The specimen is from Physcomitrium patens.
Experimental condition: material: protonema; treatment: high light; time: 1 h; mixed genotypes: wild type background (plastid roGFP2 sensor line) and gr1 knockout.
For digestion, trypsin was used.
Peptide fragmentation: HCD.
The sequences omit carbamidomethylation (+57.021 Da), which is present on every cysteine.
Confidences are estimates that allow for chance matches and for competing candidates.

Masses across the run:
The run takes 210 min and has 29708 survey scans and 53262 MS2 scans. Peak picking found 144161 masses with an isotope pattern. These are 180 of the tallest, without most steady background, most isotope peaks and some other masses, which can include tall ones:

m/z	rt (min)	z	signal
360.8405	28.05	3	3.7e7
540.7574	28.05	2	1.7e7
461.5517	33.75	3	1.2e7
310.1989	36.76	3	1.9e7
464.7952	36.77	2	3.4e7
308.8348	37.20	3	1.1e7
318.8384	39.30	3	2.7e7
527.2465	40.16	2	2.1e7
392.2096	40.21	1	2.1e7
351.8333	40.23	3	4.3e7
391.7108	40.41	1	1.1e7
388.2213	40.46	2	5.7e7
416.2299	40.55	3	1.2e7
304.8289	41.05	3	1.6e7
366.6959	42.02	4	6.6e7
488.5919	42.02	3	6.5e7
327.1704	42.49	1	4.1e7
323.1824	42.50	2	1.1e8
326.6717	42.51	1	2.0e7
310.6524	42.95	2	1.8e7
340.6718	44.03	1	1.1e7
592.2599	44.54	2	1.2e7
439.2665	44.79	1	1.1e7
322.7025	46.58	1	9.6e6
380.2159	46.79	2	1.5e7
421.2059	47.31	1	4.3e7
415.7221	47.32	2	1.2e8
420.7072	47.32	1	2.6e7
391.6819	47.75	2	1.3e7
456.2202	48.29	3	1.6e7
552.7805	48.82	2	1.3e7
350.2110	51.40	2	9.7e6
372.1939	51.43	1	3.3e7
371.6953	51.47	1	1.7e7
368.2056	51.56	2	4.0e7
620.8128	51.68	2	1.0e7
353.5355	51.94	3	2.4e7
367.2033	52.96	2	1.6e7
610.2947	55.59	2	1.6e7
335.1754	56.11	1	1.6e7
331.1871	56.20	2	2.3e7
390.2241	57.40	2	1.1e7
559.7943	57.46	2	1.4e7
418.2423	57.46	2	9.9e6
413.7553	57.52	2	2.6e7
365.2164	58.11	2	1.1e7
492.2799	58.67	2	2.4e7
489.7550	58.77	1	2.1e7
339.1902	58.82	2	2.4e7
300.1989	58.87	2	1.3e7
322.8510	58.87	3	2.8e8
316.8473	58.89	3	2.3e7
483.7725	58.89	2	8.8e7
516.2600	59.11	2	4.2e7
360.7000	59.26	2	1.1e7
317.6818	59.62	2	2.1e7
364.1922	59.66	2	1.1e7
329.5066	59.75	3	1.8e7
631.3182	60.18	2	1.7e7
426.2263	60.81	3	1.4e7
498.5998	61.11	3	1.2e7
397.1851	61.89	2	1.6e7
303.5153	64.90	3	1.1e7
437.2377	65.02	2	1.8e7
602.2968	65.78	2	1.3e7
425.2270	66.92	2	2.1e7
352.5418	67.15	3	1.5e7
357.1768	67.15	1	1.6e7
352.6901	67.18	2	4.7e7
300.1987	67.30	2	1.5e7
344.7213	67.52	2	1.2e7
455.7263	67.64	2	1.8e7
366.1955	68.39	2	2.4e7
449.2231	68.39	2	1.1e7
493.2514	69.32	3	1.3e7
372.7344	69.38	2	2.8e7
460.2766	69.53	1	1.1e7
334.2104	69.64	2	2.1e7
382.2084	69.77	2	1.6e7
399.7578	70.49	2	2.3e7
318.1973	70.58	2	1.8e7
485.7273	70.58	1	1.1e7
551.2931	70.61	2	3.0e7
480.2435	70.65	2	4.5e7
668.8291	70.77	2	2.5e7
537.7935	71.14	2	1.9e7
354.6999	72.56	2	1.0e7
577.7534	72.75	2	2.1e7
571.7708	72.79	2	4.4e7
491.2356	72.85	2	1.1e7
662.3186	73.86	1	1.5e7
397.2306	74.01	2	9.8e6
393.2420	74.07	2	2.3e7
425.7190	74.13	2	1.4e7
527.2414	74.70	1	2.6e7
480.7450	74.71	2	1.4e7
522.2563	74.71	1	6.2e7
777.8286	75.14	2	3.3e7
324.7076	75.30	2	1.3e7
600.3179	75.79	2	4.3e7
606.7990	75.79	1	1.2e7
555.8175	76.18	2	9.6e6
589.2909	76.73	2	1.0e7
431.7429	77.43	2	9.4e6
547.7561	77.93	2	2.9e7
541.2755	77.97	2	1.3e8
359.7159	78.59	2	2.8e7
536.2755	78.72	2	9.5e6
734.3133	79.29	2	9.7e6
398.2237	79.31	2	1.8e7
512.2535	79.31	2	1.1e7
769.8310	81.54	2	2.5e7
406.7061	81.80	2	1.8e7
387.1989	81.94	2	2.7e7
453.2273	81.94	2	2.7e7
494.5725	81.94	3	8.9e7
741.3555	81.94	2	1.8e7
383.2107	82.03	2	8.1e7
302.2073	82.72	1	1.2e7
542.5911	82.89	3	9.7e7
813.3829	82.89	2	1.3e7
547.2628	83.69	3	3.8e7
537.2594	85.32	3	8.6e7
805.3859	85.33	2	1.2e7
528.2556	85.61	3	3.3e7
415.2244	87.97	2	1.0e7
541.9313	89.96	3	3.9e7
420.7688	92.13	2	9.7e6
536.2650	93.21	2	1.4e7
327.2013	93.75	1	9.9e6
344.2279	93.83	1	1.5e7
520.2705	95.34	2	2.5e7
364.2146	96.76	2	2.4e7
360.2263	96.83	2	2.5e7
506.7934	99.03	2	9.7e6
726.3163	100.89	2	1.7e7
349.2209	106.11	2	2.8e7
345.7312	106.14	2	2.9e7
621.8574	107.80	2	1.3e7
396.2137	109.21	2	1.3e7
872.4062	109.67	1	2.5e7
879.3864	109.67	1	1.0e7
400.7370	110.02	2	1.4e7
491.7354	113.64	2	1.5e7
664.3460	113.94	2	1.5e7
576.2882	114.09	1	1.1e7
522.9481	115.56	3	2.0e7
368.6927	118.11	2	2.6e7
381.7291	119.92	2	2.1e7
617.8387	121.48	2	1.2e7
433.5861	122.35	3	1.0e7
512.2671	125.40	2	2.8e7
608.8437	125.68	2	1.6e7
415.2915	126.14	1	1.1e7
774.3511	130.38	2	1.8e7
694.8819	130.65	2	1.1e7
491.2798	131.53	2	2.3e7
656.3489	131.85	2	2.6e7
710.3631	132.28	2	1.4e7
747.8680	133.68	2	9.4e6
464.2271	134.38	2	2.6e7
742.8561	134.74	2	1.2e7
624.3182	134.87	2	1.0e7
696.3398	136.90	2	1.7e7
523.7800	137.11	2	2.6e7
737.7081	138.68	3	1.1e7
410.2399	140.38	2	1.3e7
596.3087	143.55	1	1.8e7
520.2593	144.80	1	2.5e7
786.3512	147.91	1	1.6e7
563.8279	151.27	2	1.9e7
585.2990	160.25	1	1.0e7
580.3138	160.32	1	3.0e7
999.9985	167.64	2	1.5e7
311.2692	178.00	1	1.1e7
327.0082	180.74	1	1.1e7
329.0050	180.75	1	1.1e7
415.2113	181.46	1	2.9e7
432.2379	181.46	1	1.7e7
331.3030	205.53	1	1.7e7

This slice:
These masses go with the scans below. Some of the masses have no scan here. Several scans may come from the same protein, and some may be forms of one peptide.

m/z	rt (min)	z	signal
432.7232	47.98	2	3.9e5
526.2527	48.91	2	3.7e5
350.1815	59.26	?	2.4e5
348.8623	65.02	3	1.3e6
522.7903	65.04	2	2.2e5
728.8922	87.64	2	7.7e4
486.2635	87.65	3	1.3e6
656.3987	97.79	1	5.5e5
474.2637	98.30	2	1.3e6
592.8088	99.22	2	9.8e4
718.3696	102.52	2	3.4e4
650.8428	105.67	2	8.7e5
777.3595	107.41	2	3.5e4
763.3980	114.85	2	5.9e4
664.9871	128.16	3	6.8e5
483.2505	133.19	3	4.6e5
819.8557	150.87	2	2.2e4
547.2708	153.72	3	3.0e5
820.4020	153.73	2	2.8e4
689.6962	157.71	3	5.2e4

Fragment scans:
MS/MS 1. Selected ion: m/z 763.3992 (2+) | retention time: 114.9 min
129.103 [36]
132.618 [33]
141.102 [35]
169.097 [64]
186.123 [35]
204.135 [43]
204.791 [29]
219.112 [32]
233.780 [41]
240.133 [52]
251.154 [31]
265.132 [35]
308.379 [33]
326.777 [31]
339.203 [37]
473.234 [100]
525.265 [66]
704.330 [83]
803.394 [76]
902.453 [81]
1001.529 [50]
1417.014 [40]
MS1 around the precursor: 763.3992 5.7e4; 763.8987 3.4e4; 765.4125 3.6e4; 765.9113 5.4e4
Candidate: LGDPAAVVVGSSPGDGK
Chance of being right: 0.90
Other candidates: none found
Protein: Probable alanine--tRNA ligase, chloroplastic (LOC112275900, A0A2K1L053)
Explained peaks: 473.234 y5, 704.330 y8, 902.453 y10, 803.394 y9, 525.265 b6, 169.097 int PA, 240.133 int PAA, 1001.529 y11, 204.135 y2, 339.203 int PAAV, 129.103 y1-H2O, 141.102 int PA-CO, 186.123 y2-H2O

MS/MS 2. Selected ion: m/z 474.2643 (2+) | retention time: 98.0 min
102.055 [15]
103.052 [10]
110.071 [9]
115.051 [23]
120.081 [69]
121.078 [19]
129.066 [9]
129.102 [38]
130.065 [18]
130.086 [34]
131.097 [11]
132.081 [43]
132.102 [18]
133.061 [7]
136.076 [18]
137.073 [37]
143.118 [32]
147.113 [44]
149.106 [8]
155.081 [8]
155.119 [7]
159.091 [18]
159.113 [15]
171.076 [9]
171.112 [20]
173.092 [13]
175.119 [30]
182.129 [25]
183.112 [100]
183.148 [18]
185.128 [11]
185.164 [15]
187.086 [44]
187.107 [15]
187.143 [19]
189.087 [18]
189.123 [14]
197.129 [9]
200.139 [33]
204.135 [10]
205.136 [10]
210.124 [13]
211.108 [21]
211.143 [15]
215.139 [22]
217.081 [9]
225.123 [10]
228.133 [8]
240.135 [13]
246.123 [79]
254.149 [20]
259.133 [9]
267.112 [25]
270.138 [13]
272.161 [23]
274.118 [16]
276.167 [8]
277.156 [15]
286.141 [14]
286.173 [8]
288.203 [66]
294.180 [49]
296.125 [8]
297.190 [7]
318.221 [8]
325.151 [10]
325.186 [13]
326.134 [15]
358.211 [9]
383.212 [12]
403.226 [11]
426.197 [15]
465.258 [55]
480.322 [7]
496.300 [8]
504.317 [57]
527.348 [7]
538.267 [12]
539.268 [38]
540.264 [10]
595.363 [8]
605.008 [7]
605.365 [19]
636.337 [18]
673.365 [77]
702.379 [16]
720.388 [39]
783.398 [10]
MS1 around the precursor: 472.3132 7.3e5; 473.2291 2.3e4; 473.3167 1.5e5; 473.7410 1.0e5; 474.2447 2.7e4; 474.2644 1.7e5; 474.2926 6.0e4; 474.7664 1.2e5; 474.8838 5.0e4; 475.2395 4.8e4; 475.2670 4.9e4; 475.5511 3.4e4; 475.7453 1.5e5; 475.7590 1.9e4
Candidate: QVDTPLFK
Chance of being right: 0.98
Other candidates: none found
Protein: Serine hydroxymethyltransferase (LOC112292574, A9TQS1)
Explained peaks: 120.081 immonium F, 504.317 y4, 465.258 prec-H2O 2+, 294.180 y2, 147.113 y1, 720.388 y6, 129.102 y1-H2O, 130.086 y1-NH3, 200.139 a2, 211.108 b2-NH3, 605.365 y5, 636.337 b6-H2O, 702.379 y6-H2O, 326.134 b3-NH3, 277.156 y2-NH3, 426.197 b4-H2O, 210.124 b2-H2O, 325.151 b3-H2O, 783.398 b7-H2O, 358.211 int PLF, 276.167 y2-H2O, 228.133 b2

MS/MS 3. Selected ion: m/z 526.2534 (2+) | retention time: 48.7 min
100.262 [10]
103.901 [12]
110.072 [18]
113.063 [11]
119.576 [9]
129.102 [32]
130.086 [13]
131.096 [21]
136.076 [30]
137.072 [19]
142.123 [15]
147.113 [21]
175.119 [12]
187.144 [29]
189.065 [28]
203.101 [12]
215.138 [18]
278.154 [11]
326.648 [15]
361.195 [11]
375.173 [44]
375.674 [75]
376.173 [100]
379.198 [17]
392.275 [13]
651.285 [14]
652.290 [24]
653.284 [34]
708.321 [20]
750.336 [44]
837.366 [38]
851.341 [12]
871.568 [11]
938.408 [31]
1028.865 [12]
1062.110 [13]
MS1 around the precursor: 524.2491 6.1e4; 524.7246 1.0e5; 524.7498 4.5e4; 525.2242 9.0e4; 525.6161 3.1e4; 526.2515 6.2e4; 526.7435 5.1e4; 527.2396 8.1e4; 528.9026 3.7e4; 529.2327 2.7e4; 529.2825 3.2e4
Candidate: ITEEEATMK
Chance of being right: 0.99
Other candidates: none found
Protein: Remorin C-terminal domain-containing protein (PHYPA_010557, A0A2K1KC75)
Explained peaks: 837.366 y7, 129.102 y1-H2O, 938.408 y8, 187.144 a2, 147.113 y1, 708.321 y6, 215.138 b2, 379.198 y3, 130.086 y1-NH3, 278.154 y2, 361.195 y3-H2O

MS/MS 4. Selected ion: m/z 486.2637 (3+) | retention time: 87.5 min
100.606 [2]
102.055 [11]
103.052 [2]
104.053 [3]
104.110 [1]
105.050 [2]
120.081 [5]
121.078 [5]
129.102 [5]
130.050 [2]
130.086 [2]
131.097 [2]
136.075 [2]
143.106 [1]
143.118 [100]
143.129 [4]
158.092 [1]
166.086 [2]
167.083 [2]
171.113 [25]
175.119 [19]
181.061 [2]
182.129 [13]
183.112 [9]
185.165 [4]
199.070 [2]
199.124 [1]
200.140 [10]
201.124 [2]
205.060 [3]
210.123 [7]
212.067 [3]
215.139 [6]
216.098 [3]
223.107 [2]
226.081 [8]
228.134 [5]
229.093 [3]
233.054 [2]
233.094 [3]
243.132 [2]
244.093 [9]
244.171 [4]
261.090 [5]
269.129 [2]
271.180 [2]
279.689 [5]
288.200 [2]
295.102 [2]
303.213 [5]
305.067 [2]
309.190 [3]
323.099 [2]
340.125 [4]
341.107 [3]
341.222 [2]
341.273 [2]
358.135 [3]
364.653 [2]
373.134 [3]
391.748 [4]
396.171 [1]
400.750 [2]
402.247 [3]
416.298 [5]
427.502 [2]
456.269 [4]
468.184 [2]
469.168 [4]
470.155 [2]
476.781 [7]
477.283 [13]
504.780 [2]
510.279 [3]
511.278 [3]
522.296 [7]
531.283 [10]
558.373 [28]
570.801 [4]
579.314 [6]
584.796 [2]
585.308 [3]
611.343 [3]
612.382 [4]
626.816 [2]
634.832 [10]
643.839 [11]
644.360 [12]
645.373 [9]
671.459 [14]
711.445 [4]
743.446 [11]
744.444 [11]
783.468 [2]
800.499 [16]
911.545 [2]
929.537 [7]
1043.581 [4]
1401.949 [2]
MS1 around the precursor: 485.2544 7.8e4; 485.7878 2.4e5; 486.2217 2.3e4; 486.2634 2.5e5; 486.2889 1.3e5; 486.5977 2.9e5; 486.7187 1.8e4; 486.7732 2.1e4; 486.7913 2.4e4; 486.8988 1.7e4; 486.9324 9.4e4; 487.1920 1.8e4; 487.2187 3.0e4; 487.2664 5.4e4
Candidate: GLENNEEIAALKR
Chance of being right: 0.99
Other candidates: none found
Protein: Serine hydroxymethyltransferase (LOC112292574, A9TQS1)
Explained peaks: 143.118 a2, 558.373 y5, 171.113 b2, 175.119 y1, 800.499 y7, 671.459 y6, 102.055 immonium E, 643.839 y11 2+, 200.140 y3-NH3 2+, 634.832 y11-H2O 2+, 244.093 int EN, 226.081 int EN-H2O, 522.296 y9 2+, 929.537 y8, 579.314 y10 2+, 215.139 int LE-CO, 416.298 y3, 279.689 y5 2+, 303.213 y2, 340.125 int ENN-H2O, 1043.581 y9, 570.801 y10-NH3 2+, 391.748 y7-H2O 2+, 456.269 y8-H2O 2+, 244.171 y4 2+, 229.093 int NN, 358.135 int ENN, 216.098 int EN-CO, 373.134 int NEE, 243.132 int LE, 400.750 y7 2+, 783.468 y7-NH3, 271.180 y5-NH3 2+, 158.092 y1-NH3

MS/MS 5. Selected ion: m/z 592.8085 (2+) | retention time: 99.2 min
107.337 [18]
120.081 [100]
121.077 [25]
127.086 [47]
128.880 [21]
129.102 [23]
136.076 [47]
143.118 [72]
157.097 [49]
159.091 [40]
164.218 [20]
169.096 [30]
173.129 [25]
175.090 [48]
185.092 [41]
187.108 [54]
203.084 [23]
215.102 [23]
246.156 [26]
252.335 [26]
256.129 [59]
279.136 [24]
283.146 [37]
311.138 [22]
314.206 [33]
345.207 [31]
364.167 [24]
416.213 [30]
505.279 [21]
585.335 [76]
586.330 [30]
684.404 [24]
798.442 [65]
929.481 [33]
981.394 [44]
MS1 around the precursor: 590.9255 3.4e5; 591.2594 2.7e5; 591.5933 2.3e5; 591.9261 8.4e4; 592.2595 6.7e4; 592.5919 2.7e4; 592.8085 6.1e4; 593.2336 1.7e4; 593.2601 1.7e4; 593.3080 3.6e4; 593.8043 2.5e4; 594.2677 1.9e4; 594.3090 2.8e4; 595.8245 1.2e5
Candidate: SPAMNVPIEAR
Chance of being right: 0.99
Other candidates: none found
Protein: Uncharacterized protein (LOC112273921, A0A2K1IQC0)
Explained peaks: 585.335 y5, 798.442 y7, 256.129 b3, 157.097 a2, 185.092 b2, 929.481 y8, 246.156 y2, 684.404 y6

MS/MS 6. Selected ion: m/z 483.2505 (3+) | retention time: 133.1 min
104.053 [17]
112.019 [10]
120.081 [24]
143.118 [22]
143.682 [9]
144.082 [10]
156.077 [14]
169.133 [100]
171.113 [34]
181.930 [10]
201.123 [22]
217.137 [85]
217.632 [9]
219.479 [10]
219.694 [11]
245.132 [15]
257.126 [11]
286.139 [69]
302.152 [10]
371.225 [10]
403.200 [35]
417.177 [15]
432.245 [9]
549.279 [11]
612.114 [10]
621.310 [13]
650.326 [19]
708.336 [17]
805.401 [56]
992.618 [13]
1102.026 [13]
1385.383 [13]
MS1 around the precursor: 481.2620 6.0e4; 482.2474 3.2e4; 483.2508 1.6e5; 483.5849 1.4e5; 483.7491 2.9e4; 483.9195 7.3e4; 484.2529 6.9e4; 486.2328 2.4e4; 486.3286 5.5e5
Candidate: IMGLDLPSGGHLTH
Chance of being right: 0.99
Other candidates: none found
Protein: Serine hydroxymethyltransferase (LOC112292574, A9TQS1)
Explained peaks: 217.137 a2, 286.139 int GLD, 805.401 y8, 403.200 y8 2+, 708.336 y7, 104.053 immonium M, 245.132 b2, 417.177 int MGLD, 156.077 y1, 621.310 y6, 549.279 int PSGGHL, 257.126 y2, 302.152 b3

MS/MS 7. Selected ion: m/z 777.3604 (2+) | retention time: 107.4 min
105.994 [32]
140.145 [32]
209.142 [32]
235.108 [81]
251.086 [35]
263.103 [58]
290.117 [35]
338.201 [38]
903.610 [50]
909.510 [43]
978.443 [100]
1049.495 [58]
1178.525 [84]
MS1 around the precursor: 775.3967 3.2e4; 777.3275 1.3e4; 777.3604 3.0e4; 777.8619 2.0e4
Candidate: DFIEAGSEEGSGVTR
Chance of being right: 0.90
Other candidates: none found
Protein: Predicted protein (LOC112280123, A9U5D1)
Explained peaks: 978.443 y10, 1178.525 y12, 235.108 a2, 1049.495 y11, 263.103 b2

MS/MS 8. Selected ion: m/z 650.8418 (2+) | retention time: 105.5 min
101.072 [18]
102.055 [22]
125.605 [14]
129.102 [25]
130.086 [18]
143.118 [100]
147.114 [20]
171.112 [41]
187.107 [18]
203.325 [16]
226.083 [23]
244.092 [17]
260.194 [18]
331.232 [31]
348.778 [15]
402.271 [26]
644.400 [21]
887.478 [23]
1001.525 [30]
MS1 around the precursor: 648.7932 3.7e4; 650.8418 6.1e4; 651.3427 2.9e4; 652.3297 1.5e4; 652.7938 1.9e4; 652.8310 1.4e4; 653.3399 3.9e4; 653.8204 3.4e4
Relative to scan 4, this peptide measures about 156.10 Da lighter. The peaks in common include scan 4's b2. Shifted by that mass: scan 4's y2 to 147.114 (y1 here), y3 to 260.194 (y2 here), y5 to 402.271 (y4 here), y7 to 644.400 (y6 here), y9 to 887.478 (y8 here).
Candidate: GLENNEEIAALK
Chance of being right: 0.99
Other candidates: none found
Protein: Serine hydroxymethyltransferase (LOC112292574, A9TQS1)
Explained peaks: 143.118 a2, 171.112 b2, 331.232 y3, 1001.525 y9, 402.271 y4, 129.102 y1-H2O, 226.083 int EN-H2O, 887.478 y8, 102.055 immonium E, 644.400 y6, 147.114 y1, 260.194 y2, 130.086 y1-NH3, 244.092 int EN

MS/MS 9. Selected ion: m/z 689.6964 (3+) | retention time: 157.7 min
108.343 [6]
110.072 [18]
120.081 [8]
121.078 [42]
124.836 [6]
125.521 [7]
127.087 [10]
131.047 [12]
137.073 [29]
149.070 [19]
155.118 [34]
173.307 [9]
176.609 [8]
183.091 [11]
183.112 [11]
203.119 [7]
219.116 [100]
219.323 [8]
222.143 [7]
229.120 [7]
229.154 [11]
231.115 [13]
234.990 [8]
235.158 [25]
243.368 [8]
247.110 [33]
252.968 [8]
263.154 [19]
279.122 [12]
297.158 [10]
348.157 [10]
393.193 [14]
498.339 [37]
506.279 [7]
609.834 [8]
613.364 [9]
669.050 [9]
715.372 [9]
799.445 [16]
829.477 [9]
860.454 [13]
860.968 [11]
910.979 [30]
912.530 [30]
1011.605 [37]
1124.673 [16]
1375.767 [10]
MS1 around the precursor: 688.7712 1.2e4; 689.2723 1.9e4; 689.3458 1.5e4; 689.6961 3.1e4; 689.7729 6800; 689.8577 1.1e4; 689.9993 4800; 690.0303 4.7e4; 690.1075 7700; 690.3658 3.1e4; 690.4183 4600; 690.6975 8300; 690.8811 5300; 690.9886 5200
Candidate: M[Oxidation]VTGGTENHLVLWDLRPL
Chance of being right: 0.99
Other candidates: none found
Protein: Serine hydroxymethyltransferase (LOC112292574, A9TQS1)
Explained peaks: 219.116 a2, 1011.605 y8, 498.339 y4, 247.110 b2, 912.530 y7, 910.979 y16 2+, 110.072 immonium H, 1124.673 y9, 799.445 y6, 860.454 y15 2+, 229.154 y2, 183.112 b2-CH4SO, 1375.767 y11, 348.157 b3, 613.364 y5

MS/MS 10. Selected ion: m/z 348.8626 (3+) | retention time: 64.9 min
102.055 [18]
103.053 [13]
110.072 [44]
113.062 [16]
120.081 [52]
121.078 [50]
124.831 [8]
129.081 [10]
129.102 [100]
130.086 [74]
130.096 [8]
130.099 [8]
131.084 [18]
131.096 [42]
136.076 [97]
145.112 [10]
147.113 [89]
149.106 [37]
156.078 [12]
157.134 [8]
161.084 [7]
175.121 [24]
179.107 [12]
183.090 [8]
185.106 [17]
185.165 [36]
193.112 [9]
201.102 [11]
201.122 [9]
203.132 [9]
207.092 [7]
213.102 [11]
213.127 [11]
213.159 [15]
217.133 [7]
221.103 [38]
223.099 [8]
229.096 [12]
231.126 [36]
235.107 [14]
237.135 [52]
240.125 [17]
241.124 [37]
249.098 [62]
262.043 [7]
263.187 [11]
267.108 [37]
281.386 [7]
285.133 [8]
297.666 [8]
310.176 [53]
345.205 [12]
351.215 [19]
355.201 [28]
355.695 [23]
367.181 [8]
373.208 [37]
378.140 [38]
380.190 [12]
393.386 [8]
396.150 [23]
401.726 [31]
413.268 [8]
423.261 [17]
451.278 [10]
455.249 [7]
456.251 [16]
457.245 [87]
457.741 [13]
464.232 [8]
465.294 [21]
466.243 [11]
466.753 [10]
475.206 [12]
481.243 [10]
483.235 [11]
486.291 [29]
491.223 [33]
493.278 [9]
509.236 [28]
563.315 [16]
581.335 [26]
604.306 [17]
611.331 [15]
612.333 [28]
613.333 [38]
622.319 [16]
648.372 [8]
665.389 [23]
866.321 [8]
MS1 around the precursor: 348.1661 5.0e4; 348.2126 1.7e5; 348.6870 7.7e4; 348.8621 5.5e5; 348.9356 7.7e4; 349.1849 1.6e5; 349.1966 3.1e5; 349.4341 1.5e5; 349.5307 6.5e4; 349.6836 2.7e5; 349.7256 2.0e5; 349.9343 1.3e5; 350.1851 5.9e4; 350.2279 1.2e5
Candidate: IEHELLYK
Chance of being right: 0.99
Other candidates: none found
Protein: Remorin C-terminal domain-containing protein (PHYPA_010557, A0A2K1KC75)
Explained peaks: 129.102 y1-H2O, 136.076 immonium Y, 147.113 y1, 457.245 y7-H2O 2+, 130.086 y1-NH3, 310.176 y2, 110.072 immonium H, 378.140 int EHE-H2O, 491.223 b4-H2O, 401.726 y6 2+, 509.236 b4, 396.150 int EHE, 665.389 y5, 102.055 immonium E, 604.306 b5-H2O, 423.261 y3, 622.319 b5, 380.190 b3, 466.243 y7 2+, 481.243 a4, 493.278 int HELL

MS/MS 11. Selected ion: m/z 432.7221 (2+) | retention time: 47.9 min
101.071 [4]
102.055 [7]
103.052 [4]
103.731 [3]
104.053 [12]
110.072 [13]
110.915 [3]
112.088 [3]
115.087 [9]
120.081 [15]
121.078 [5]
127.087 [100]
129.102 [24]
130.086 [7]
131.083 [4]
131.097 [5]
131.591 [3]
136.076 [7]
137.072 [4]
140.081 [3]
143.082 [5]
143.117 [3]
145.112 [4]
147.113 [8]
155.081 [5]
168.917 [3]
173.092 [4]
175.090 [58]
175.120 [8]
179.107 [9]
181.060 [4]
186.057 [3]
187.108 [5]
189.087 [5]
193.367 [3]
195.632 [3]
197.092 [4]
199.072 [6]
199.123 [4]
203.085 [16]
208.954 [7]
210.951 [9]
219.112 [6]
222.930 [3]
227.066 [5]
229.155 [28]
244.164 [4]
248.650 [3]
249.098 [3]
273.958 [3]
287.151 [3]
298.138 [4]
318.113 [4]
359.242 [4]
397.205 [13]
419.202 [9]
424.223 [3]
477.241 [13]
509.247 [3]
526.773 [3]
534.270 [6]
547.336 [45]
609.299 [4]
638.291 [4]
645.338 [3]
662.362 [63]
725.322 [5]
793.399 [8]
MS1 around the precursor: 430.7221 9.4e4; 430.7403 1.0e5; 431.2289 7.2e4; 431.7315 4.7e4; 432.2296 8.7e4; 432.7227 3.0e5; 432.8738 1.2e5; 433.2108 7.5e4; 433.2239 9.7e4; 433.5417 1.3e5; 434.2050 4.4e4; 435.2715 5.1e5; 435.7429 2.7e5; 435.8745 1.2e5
Candidate: AMDFRPK
Chance of being right: 0.98
Other candidates: none found
Protein: Serine hydroxymethyltransferase (LOC112292574, A9TQS1)
Explained peaks: 662.362 y5, 175.090 a2, 547.336 y4, 129.102 y1-H2O, 203.085 b2, 120.081 immonium F, 397.205 y6 2+, 104.053 immonium M, 419.202 int DFR, 793.399 y6, 147.113 y1, 130.086 y1-NH3, 244.164 y2, 318.113 b3, 645.338 y5-NH3, 112.088 immonium R-NH3

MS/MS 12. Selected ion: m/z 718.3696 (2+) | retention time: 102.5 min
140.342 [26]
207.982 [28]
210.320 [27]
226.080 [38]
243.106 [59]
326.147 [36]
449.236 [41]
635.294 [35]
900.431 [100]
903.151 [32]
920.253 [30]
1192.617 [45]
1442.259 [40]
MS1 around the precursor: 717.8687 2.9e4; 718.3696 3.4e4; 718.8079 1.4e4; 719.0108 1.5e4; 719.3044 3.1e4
Candidate: NQTMILVGETGSGK at M+1
Chance of being right: 0.60
Other candidates: none found
Protein: RNA helicase (LOC112276041, A9U1X3), if the peptide is right
Explained peaks: 243.106 b2, 1192.617 y12, 449.236 y5, 226.080 b2-NH3, 326.147 b3-H2O, 635.294 y7

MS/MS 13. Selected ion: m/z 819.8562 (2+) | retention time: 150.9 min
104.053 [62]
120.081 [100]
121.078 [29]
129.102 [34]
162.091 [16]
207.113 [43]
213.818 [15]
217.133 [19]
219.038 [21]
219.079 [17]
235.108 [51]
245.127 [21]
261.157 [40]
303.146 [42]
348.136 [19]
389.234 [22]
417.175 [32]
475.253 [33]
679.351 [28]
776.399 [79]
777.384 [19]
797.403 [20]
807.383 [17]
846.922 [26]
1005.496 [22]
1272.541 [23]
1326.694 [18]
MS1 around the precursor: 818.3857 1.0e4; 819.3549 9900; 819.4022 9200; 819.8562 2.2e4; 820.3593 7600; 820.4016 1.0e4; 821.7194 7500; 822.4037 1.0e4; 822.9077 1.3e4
Candidate: FSMSFDM[Oxidation]PGFDVNK at M+1
Chance of being right: 0.90
Other candidates: none found
Protein: Serine hydroxymethyltransferase (LOC112292574, A9TQS1)
Explained peaks: 120.081 immonium F, 776.399 y7, 104.053 immonium M, 235.108 b2, 207.113 a2, 261.157 y2, 129.102 y1-H2O, 475.253 y4, 679.351 y6, 1272.541 y11, 348.136 b3-H2O, 219.079 int SM

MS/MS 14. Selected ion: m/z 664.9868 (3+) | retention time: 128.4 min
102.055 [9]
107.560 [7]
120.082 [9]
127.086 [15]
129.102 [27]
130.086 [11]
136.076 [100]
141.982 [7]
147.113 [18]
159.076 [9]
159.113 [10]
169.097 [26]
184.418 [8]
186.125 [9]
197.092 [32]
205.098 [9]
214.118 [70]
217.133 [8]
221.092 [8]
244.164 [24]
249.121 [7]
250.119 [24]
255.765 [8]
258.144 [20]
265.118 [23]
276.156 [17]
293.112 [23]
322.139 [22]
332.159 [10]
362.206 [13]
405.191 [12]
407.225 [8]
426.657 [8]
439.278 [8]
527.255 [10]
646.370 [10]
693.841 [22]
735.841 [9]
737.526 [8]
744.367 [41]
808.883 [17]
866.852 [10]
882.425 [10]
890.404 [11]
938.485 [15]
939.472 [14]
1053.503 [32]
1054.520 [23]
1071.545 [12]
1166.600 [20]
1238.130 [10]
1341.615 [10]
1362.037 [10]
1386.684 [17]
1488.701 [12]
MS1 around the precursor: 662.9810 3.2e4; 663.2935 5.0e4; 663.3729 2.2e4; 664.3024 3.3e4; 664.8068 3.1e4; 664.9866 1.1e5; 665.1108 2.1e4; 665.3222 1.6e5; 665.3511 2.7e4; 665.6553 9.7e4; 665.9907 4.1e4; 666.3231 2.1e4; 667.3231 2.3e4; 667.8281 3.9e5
Candidate: VNYETGYIDYEKLEEK
Chance of being right: 0.99
Other candidates: none found
Protein: Serine hydroxymethyltransferase (LOC112292574, A9TQS1)
Explained peaks: 136.076 immonium Y, 214.118 b2, 744.367 y12 2+, 197.092 b2-NH3, 1053.503 y8, 129.102 y1-H2O, 293.112 int YE, 265.118 int YE-CO, 322.139 int TGY, 693.841 y11 2+, 1166.600 y9, 258.144 y2-H2O, 147.113 y1, 1386.684 y11, 276.156 y2, 808.883 y13 2+, 938.485 y7, 405.191 y3, 890.404 y14 2+, 130.086 y1-NH3, 646.370 y5, 527.255 y8 2+, 735.841 y12-NH3 2+, 159.076 int TG, 102.055 immonium E, 186.125 a2, 221.092 int GY

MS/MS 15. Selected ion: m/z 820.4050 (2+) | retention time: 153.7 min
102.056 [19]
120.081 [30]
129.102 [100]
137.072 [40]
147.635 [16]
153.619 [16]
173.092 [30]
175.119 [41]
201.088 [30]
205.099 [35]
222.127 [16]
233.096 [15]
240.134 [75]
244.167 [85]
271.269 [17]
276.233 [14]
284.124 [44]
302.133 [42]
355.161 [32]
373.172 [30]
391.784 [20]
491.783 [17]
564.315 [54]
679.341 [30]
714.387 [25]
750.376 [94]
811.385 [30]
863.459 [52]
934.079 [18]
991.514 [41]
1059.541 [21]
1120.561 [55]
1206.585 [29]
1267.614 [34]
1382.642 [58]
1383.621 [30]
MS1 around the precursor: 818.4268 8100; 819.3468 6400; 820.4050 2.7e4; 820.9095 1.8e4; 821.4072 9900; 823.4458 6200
Candidate: EKDFEQIADFLER
Chance of being right: 0.99
Other candidates: none found
Protein: Serine hydroxymethyltransferase (LOC112292574, A9TQS1)
Explained peaks: 750.376 y6, 240.134 b2-H2O, 1382.642 y11, 1120.561 y9, 564.315 y4, 863.459 y7, 175.119 y1, 991.514 y8, 1267.614 y10, 355.161 b3-H2O, 120.081 immonium F, 373.172 b3, 811.385 prec-H2O 2+, 679.341 y5, 102.056 a1

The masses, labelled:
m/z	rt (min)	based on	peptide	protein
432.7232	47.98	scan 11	AMDFRPK	Serine hydroxymethyltransferase (A9TQS1)
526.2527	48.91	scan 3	ITEEEATMK	Remorin C-terminal domain-containing protein (A0A2K1KC75)
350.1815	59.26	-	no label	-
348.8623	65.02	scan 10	IEHELLYK	Remorin C-terminal domain-containing protein (A0A2K1KC75)
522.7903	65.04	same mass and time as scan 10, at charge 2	IEHELLYK	Remorin C-terminal domain-containing protein (A0A2K1KC75)
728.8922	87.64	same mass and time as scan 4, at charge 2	GLENNEEIAALKR	Serine hydroxymethyltransferase (A9TQS1)
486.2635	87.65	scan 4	GLENNEEIAALKR	Serine hydroxymethyltransferase (A9TQS1)
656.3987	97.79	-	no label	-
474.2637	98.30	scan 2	QVDTPLFK	Serine hydroxymethyltransferase (A9TQS1)
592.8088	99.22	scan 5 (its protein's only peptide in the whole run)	SPAMNVPIEAR	Uncharacterized protein (A0A2K1IQC0) (rests on one peptide)
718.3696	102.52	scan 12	NQTMILVGETGSGK at M+1 (uncertain)	RNA helicase (A9U1X3), if the peptide is right
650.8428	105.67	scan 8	GLENNEEIAALK	Serine hydroxymethyltransferase (A9TQS1)
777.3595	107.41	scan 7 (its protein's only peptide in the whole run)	DFIEAGSEEGSGVTR	Predicted protein (A9U5D1) (rests on one peptide)
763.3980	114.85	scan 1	LGDPAAVVVGSSPGDGK	Probable alanine--tRNA ligase, chloroplastic (A0A2K1L053)
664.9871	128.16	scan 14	VNYETGYIDYEKLEEK	Serine hydroxymethyltransferase (A9TQS1)
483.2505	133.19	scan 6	IMGLDLPSGGHLTH	Serine hydroxymethyltransferase (A9TQS1)
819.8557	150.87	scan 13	FSMSFDM[Oxidation]PGFDVNK at M+1	Serine hydroxymethyltransferase (A9TQS1)
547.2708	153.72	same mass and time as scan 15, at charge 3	EKDFEQIADFLER	Serine hydroxymethyltransferase (A9TQS1)
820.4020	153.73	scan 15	EKDFEQIADFLER	Serine hydroxymethyltransferase (A9TQS1)
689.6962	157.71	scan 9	M[Oxidation]VTGGTENHLVLWDLRPL	Serine hydroxymethyltransferase (A9TQS1)

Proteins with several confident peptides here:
- Scans 2, 4, 6, 8, 9, 11, 13, 14 and 15: 9 peptides of Serine hydroxymethyltransferase (LOC112292574, A9TQS1). These scans cover residues 130-143, 167-189, 311-318, 342-359, 408-420, 442-454 and 459-472 of its 478 residues.
- Scans 3 and 10: 2 peptides of Remorin C-terminal domain-containing protein (PHYPA_010557, A0A2K1KC75). These scans cover residues 173-180 and 204-212 of its 288 residues.